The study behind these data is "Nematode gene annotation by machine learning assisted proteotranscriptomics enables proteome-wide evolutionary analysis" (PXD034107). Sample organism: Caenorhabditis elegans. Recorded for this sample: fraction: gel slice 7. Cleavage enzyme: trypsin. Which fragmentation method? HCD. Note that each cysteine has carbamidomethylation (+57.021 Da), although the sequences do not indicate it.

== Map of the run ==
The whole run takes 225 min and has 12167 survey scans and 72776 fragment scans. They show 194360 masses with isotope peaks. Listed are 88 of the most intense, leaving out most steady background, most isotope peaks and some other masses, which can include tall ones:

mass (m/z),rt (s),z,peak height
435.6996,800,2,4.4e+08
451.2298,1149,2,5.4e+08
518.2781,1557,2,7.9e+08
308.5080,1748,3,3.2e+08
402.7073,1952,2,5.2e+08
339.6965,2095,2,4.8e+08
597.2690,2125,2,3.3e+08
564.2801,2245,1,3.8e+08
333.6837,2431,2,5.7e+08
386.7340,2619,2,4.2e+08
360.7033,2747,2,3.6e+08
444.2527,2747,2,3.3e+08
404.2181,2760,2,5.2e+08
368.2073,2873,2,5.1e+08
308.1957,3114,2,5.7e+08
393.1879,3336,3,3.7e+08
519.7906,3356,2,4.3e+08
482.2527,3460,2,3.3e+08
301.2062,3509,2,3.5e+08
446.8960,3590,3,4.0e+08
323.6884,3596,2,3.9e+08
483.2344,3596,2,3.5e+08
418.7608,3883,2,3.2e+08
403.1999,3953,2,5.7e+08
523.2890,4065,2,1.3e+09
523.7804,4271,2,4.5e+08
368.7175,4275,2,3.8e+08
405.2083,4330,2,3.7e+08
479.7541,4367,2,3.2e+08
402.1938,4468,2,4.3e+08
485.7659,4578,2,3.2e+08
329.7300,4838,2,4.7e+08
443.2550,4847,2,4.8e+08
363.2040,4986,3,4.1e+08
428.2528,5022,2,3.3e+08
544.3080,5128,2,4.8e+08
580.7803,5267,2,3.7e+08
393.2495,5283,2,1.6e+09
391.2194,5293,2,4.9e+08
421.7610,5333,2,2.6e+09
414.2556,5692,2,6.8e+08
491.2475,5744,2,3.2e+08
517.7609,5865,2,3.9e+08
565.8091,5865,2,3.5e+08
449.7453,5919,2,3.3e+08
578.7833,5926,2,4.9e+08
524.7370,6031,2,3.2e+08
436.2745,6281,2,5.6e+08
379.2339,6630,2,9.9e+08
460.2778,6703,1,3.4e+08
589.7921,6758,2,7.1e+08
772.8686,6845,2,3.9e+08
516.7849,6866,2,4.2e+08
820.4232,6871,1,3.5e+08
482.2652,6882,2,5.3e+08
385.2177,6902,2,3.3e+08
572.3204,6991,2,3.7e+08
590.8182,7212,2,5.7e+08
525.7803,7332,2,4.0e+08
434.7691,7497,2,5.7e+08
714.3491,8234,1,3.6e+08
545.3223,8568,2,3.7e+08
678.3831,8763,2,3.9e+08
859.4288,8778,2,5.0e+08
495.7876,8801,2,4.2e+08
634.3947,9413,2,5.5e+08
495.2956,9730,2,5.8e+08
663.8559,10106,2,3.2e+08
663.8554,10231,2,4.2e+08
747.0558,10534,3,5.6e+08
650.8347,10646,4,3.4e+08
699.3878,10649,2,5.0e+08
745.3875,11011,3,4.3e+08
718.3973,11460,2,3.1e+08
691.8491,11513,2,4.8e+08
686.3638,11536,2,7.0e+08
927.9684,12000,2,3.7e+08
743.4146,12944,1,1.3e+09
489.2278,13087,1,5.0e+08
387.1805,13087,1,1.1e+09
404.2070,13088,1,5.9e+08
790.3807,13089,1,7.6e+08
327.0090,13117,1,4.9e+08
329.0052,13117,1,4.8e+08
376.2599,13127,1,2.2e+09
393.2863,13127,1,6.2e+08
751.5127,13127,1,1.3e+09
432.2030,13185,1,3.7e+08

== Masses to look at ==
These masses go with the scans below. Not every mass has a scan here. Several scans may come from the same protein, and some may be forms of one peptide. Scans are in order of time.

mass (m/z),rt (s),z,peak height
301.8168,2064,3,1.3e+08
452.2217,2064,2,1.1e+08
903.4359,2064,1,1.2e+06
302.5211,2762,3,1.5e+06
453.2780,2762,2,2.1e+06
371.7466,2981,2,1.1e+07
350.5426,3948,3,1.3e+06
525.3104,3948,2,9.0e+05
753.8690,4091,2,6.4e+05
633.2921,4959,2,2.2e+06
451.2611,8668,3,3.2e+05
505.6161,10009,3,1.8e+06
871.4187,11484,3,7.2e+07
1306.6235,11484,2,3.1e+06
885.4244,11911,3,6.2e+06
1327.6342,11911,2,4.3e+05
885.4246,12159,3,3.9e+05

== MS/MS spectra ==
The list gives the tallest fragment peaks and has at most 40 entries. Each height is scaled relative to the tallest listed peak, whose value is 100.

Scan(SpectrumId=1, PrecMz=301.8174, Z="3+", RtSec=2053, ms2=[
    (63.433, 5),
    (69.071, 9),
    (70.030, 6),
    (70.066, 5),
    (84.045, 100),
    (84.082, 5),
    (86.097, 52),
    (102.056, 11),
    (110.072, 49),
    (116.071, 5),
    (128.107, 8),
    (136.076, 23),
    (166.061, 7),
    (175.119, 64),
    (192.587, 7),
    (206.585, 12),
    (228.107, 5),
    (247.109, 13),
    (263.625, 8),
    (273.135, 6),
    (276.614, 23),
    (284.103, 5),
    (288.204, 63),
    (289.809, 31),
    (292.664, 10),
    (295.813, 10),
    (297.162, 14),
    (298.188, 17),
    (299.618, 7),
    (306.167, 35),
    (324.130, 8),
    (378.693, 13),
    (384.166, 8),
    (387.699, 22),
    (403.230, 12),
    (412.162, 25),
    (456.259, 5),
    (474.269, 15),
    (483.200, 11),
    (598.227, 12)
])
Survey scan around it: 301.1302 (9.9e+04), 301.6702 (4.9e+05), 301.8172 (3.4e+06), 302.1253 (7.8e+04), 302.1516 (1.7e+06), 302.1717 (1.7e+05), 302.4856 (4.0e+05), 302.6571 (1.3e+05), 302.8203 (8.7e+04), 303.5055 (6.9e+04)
Top hit: EYHADIR, secure, 99%
Source protein: ATP synthase F(0) complex subunit e, mitochondrial (CELE_R04F11.2, Q21732, Caenorhabditis elegans)
Annotated peaks: 175.119 y1, 288.204 y2, 403.230 y3, 474.269 y4, 306.167 y5^2+, 387.699 y6^2+, 456.259 y4-18, 297.162 y5-18^2+, 378.693 y6-18^2+, 412.162 b3-18, 206.585 b3-18^2+, 483.200 b4-18, 598.227 b5-18, 299.618 b5-18^2+, 102.056 a1, 295.813 p-18^3+, 324.130 internal HAD, 84.045 imm. E-18, 86.097 imm. L/I, 110.072 imm. H, 136.076 imm. Y

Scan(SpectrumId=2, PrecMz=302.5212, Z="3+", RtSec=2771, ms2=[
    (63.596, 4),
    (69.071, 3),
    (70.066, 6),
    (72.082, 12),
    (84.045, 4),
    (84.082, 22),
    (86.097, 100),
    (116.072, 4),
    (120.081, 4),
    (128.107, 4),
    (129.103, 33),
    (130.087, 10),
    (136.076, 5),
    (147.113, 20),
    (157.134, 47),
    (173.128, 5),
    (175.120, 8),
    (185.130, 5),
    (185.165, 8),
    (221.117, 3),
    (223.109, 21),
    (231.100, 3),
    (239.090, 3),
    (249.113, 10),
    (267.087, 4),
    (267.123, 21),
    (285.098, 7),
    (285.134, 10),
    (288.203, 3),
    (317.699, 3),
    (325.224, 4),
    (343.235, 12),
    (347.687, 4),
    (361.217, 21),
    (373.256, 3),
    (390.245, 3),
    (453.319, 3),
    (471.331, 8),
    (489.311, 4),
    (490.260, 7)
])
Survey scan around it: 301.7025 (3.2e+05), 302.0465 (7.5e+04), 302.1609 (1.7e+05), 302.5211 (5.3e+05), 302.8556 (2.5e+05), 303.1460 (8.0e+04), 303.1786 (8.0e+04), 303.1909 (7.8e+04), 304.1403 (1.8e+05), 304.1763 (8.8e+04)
Top hit: AISYKPVK, secure, 99%
Source protein: Small ribosomal subunit protein uS19 (rps-15, Q9XVP0, Caenorhabditis elegans)
Annotated peaks: 147.113 y1, 343.235 y3, 471.331 y4, 317.699 y5^2+, 361.217 y6^2+, 185.130 b2, 129.103 y1-18, 130.087 y1-17, 325.224 y3-18, 453.319 y4-18, 157.134 a2, 70.066 imm. P, 72.082 imm. V, 84.082 imm. K-17, 86.097 imm. L/I, 136.076 imm. Y

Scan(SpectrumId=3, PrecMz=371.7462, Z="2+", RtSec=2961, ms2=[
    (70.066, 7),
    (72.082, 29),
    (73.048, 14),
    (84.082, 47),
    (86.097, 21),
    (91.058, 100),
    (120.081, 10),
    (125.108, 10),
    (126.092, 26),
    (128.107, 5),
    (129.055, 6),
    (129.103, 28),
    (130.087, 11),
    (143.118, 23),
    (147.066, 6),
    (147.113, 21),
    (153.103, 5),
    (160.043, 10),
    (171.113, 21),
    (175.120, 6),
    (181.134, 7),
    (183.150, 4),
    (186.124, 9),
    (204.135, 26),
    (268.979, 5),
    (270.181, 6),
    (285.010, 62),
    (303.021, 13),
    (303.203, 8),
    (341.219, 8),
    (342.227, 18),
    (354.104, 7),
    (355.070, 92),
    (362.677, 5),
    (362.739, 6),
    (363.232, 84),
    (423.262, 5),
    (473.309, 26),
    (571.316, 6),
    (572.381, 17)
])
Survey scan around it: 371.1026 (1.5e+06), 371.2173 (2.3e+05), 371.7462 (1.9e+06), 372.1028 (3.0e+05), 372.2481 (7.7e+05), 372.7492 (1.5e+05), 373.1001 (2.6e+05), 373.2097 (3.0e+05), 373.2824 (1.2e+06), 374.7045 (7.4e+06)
Top hit: [Acetyl]-KVGIVGK, probable, 90%
Source protein: Large ribosomal subunit protein eL43 (rpl-37A, Q9U2A8, Caenorhabditis elegans)
Annotated peaks: 147.113 y1, 204.135 y2, 303.203 y3, 473.309 y5, 572.381 y6, 171.113 b1, 270.181 b2, 129.103 y1-18, 130.087 y1-17, 186.124 y2-18, 423.262 b4-17, 143.118 a1, 362.739 p-18^2+, 363.232 p-17^2+, 72.082 imm. V, 84.082 imm. K-17, 86.097 imm. L/I

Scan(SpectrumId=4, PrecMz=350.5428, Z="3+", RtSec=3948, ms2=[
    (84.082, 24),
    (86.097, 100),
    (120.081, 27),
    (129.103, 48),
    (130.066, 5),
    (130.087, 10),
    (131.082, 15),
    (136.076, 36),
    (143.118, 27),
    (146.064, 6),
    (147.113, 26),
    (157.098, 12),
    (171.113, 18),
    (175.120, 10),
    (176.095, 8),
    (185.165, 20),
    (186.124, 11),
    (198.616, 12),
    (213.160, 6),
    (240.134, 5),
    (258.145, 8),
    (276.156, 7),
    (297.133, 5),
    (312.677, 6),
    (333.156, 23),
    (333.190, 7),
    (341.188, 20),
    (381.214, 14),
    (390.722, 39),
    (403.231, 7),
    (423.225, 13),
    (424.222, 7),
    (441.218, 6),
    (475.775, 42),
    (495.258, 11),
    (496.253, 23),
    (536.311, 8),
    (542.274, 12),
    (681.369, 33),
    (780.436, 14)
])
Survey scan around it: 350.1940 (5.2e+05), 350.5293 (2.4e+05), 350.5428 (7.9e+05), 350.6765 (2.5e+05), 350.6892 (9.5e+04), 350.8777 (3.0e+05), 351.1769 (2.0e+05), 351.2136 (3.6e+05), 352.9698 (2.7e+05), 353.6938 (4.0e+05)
Top hit: VGIVGKYGTR, secure, 99%
Source protein: Large ribosomal subunit protein eL43 (rpl-37A, Q9U2A8, Caenorhabditis elegans)
Annotated peaks: 175.120 y1, 333.190 y3, 496.253 y4, 312.677 y5^2+, 681.369 y6, 341.188 y6^2+, 780.436 y7, 390.722 y7^2+, 475.775 y9^2+, 157.098 b2, 129.103 a2, 143.118 internal GI-28, 171.113 internal GI, 185.165 internal IV-28, 186.124 internal GK, 213.160 internal IV, 84.082 imm. K-17, 86.097 imm. L/I, 136.076 imm. Y

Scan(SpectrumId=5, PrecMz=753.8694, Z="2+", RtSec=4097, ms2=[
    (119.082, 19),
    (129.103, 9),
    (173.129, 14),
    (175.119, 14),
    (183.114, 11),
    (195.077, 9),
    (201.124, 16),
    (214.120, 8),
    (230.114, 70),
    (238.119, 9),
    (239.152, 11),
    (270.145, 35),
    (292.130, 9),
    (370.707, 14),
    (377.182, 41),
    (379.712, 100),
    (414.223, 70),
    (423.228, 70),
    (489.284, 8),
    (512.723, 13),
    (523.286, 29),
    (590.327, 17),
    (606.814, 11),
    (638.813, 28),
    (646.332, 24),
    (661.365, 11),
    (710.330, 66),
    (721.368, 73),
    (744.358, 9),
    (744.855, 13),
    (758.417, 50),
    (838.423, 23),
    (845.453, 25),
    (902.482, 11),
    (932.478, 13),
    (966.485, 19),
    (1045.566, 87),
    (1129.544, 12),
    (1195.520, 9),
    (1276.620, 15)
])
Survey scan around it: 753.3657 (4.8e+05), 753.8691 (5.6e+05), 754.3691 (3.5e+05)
Top hit: TQFYQKPYM[Oxidation]QR at M+1, secure, 99%
Source protein: Mitochondrial Ribosomal Protein, Small (mrps-21, Q9GYI2, Caenorhabditis elegans)
Annotated peaks: 175.119 y1, 710.330 y5, 838.423 y6, 966.485 y7, 1129.544 y8, 1276.620 y9, 638.813 y9^2+, 230.114 b2, 377.182 b3, 646.332 y5-64, 902.482 y7-64, 606.814 y9-64^2+, 721.368 p-64^2+, 744.358 p-18^2+, 744.855 p-17^2+

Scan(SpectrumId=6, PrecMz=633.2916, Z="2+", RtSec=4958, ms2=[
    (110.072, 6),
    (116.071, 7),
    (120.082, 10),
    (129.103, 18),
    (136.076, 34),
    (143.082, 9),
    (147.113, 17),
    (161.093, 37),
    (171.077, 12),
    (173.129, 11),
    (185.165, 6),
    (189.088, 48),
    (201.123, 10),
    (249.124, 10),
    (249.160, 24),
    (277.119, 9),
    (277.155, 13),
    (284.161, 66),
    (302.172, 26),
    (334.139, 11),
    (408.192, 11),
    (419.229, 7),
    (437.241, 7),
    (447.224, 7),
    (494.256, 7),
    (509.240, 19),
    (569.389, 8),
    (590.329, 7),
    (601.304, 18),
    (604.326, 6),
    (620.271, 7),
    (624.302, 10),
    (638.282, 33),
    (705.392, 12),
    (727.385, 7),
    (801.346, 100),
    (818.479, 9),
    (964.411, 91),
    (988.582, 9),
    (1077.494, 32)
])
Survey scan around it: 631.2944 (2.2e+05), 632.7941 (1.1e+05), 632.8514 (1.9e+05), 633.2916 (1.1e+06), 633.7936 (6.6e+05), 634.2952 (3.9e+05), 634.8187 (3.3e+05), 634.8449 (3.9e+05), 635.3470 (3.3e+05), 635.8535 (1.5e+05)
Top hit: TSLYYETCTK, secure, 99%
Source protein: Large ribosomal subunit protein bL35m (mrpl-35, Q21454, Caenorhabditis elegans)
Annotated peaks: 147.113 y1, 408.192 y3, 509.240 y4, 638.282 y5, 801.346 y6, 964.411 y7, 1077.494 y8, 189.088 b2, 302.172 b3, 129.103 y1-18, 620.271 y5-18, 171.077 b2-18, 284.161 b3-18, 447.224 b4-18, 161.093 a2, 173.129 internal SL-28, 201.123 internal SL, 249.160 internal LY-28, 277.155 internal LY, 136.076 imm. Y

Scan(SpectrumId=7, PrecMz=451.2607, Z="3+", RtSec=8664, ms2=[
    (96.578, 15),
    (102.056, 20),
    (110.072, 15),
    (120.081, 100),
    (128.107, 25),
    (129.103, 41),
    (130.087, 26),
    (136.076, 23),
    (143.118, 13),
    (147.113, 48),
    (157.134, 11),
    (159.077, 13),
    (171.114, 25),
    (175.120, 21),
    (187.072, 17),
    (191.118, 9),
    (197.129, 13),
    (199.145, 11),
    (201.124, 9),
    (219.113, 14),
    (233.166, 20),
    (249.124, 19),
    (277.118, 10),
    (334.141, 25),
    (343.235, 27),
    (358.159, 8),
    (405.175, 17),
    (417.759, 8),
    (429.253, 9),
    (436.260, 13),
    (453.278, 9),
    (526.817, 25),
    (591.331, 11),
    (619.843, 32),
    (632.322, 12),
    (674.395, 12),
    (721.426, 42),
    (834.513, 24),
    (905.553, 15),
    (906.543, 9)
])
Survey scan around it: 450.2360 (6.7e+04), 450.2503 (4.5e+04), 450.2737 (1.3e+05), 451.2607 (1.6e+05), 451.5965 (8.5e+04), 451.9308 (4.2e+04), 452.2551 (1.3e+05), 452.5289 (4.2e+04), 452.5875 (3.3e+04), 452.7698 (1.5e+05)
Top hit: LGEFAISYKPVK, secure, 99%
Source protein: Small ribosomal subunit protein uS19 (rps-15, Q9XVP0, Caenorhabditis elegans)
Annotated peaks: 147.113 y1, 343.235 y3, 721.426 y6, 834.513 y7, 417.759 y7^2+, 905.553 y8, 453.278 y8^2+, 526.817 y9^2+, 591.331 y10^2+, 619.843 y11^2+, 171.114 b2, 129.103 y1-18, 130.087 y1-17, 143.118 a2, 159.077 internal GE-28, 187.072 internal GE, 191.118 internal FA-28, 197.129 internal PV, 201.124 internal IS, 219.113 internal FA, 249.124 internal EF-28, 277.118 internal EF, 334.141 internal GEF, 405.175 internal GEFA, 102.056 imm. E, 120.081 imm. F, 136.076 imm. Y

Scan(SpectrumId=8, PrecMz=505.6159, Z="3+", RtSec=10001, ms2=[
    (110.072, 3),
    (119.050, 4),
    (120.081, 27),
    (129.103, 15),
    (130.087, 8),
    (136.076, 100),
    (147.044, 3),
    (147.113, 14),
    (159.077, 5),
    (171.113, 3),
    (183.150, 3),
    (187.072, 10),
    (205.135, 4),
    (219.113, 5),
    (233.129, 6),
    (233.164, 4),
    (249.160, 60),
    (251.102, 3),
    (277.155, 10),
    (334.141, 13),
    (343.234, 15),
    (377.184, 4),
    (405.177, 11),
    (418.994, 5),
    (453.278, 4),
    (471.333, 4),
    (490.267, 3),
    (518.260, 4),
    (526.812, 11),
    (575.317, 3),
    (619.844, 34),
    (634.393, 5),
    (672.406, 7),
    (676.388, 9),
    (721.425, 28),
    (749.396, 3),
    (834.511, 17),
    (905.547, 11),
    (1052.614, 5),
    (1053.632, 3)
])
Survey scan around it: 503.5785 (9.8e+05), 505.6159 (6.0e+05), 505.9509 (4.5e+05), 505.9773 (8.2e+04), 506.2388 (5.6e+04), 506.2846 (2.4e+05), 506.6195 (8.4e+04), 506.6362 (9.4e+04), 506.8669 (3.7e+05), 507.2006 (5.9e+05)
Compared with scan 7, this peptide measures about 163.07 Da heavier. Shared peaks include that scan's y1, y3, y6, y7, y8, y8^2+, y9^2+ and y11^2+.
Top hit: YLGEFAISYKPVK, secure, 99%
Source protein: Small ribosomal subunit protein uS19 (rps-15, Q9XVP0, Caenorhabditis elegans)
Annotated peaks: 147.113 y1, 343.234 y3, 471.333 y4, 634.393 y5, 721.425 y6, 834.511 y7, 905.547 y8, 453.278 y8^2+, 1052.614 y9, 526.812 y9^2+, 619.844 y11^2+, 676.388 y12^2+, 277.155 b2, 129.103 y1-18, 130.087 y1-17, 249.160 a2, 159.077 internal GE-28, 171.113 internal LG, 187.072 internal GE, 219.113 internal FA, 251.102 internal SY, 334.141 internal GEF, 405.177 internal GEFA, 120.081 imm. F, 136.076 imm. Y

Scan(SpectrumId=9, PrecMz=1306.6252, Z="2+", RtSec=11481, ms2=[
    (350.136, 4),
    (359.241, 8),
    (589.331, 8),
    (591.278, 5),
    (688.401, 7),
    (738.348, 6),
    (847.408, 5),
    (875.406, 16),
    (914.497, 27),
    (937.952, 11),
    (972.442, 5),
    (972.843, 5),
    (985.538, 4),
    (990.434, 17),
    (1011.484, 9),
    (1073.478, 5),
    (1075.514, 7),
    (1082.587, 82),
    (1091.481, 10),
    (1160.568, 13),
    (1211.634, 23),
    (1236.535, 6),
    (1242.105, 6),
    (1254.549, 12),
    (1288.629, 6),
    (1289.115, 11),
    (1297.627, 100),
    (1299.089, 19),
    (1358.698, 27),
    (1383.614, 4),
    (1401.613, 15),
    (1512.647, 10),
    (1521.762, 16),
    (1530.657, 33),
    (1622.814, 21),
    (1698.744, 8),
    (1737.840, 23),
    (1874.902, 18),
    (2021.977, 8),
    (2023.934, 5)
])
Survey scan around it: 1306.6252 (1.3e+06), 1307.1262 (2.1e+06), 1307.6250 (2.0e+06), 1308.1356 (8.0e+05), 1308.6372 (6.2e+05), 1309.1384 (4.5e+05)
Top hit: EYGLQFHDTYFEPAPEVTEALR, secure, 99%
Source protein: Cytochrome b-c1 complex subunit 7 (CELE_T02H6.11, Q9N5E4, Caenorhabditis elegans)
Annotated peaks: 359.241 y3, 589.331 y5, 688.401 y6, 914.497 y8, 985.538 y9, 1082.587 y10, 1211.634 y11, 1358.698 y12, 1521.762 y13, 1622.814 y14, 1737.840 y15, 1874.902 y16, 937.952 y16^2+, 2021.977 y17, 1011.484 y17^2+, 1075.514 y18^2+, 1160.568 y20^2+, 1242.105 y21^2+, 350.136 b3, 591.278 b5, 738.348 b6, 875.406 b7, 990.434 b8, 1091.481 b9, 1254.549 b10, 1401.613 b11, 1530.657 b12, 1698.744 b14, 1073.478 b9-18, 1236.535 b10-18, 1383.614 b11-18, 1512.647 b12-18, 847.408 a7, 1297.627 p-18^2+

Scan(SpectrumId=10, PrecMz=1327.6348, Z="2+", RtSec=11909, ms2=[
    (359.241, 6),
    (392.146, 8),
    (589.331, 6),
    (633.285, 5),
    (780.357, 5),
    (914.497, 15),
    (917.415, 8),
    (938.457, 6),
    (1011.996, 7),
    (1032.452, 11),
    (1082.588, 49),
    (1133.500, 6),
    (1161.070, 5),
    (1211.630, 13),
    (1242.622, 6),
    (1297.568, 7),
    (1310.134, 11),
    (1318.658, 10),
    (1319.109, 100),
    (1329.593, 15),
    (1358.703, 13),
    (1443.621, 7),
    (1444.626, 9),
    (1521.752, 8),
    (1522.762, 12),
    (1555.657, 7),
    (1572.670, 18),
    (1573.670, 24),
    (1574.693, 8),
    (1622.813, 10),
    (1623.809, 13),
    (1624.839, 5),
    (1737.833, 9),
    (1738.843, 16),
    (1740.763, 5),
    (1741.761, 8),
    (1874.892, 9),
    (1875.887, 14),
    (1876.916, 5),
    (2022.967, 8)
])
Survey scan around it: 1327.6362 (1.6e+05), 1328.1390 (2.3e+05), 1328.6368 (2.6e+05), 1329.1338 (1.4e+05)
Against scan 9, the neutral mass is about 42.02 Da heavier. The peaks in common include scan 9's y8, y10, y11, y12, y13, y14, y15 and y16. Moved by the same mass: scan 9's b3 to 392.146, b5 to 633.285, b6 to 780.357, b7 to 917.415, b8 to 1032.452.
Top hit: [Acetyl]-EYGLQFHDTYFEPAPEVTEALR, probable, 85%
Source protein: Cytochrome b-c1 complex subunit 7 (CELE_T02H6.11, Q9N5E4, Caenorhabditis elegans)
Annotated peaks: 359.241 y3, 589.331 y5, 914.497 y8, 1082.588 y10, 1211.630 y11, 1358.703 y12, 1521.752 y13, 1622.813 y14, 1737.833 y15, 1874.892 y16, 392.146 b3, 633.285 b5, 780.357 b6, 917.415 b7, 1032.452 b8, 1133.500 b9, 1443.621 b11, 1572.670 b12, 1740.763 b14, 1555.657 b12-17, 1319.109 p-17^2+, 1444.626 b11 iso1, 1522.762 y13 iso1, 1573.670 b12 iso1, 1623.809 y14 iso1, 1738.843 y15 iso1, 1741.761 b14 iso1, 1875.887 y16 iso1

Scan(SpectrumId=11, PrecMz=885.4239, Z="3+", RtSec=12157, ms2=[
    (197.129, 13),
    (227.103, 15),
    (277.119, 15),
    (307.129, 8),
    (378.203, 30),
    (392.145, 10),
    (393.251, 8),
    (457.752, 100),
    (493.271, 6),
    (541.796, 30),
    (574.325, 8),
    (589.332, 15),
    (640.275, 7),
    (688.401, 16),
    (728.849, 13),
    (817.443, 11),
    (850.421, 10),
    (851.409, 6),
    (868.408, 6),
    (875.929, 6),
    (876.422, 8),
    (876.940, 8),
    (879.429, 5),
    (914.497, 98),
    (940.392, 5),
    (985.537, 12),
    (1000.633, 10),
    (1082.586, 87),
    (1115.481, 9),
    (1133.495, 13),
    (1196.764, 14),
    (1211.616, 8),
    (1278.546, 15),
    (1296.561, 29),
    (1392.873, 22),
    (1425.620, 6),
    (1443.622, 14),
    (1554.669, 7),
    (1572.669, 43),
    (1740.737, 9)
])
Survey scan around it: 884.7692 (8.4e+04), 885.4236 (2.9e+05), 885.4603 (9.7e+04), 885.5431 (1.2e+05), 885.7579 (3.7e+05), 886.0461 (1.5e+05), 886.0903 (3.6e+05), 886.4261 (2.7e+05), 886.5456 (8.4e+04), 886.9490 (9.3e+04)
Top hit: [Acetyl]-EYGLQFHDTYFEPAPEVTEALR, outside chance, 35%
Source protein: Cytochrome b-c1 complex subunit 7 (CELE_T02H6.11, Q9N5E4, Caenorhabditis elegans), if the peptide is right
Annotated peaks: 589.332 y5, 688.401 y6, 817.443 y7, 914.497 y8, 457.752 y8^2+, 985.537 y9, 493.271 y9^2+, 1082.586 y10, 541.796 y10^2+, 392.145 b3, 1133.495 b9, 1296.561 b10, 1443.622 b11, 1572.669 b12, 1115.481 b9-18, 1278.546 b10-18, 640.275 b10-17^2+, 1425.620 b11-18, 1554.669 b12-18, 307.129 a2, 227.103 internal EP, 277.119 internal FE

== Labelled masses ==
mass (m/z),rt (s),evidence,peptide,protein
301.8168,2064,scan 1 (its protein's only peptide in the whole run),EYHADIR,"ATP synthase F(0) complex subunit e, mitochondrial (Q21732) (rests on one peptide)"
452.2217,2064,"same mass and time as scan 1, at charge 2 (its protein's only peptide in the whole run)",EYHADIR,"ATP synthase F(0) complex subunit e, mitochondrial (Q21732) (rests on one peptide)"
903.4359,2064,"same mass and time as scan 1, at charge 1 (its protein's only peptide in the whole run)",EYHADIR,"ATP synthase F(0) complex subunit e, mitochondrial (Q21732) (rests on one peptide)"
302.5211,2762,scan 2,AISYKPVK,rps-15
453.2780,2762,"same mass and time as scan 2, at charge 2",AISYKPVK,rps-15
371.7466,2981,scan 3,[Acetyl]-KVGIVGK,rpl-37A
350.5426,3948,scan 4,VGIVGKYGTR,rpl-37A
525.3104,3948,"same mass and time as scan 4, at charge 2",VGIVGKYGTR,rpl-37A
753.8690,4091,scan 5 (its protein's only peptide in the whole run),TQFYQKPYM[Oxidation]QR at M+1,mrps-21 (rests on one peptide)
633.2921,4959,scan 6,TSLYYETCTK,mrpl-35
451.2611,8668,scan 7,LGEFAISYKPVK,rps-15
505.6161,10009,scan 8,YLGEFAISYKPVK,rps-15
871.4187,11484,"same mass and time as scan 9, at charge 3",EYGLQFHDTYFEPAPEVTEALR,Cytochrome b-c1 complex subunit 7 (Q9N5E4)
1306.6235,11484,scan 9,EYGLQFHDTYFEPAPEVTEALR,Cytochrome b-c1 complex subunit 7 (Q9N5E4)
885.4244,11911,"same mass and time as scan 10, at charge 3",[Acetyl]-EYGLQFHDTYFEPAPEVTEALR,Cytochrome b-c1 complex subunit 7 (Q9N5E4)
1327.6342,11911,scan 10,[Acetyl]-EYGLQFHDTYFEPAPEVTEALR,Cytochrome b-c1 complex subunit 7 (Q9N5E4)
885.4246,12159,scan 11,[Acetyl]-EYGLQFHDTYFEPAPEVTEALR (only a guess),"Cytochrome b-c1 complex subunit 7 (Q9N5E4), if the peptide is right"

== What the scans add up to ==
- Scans 2, 7 and 8: 3 peptides of Small ribosomal subunit protein uS19 (rps-15, Q9XVP0, Caenorhabditis elegans). These scans cover residues 121-133 of its 151 residues.
- Scans 3 and 4: 2 peptides of Large ribosomal subunit protein eL43 (rpl-37A, Q9U2A8, Caenorhabditis elegans). These scans cover residues 7-17 of its 91 residues.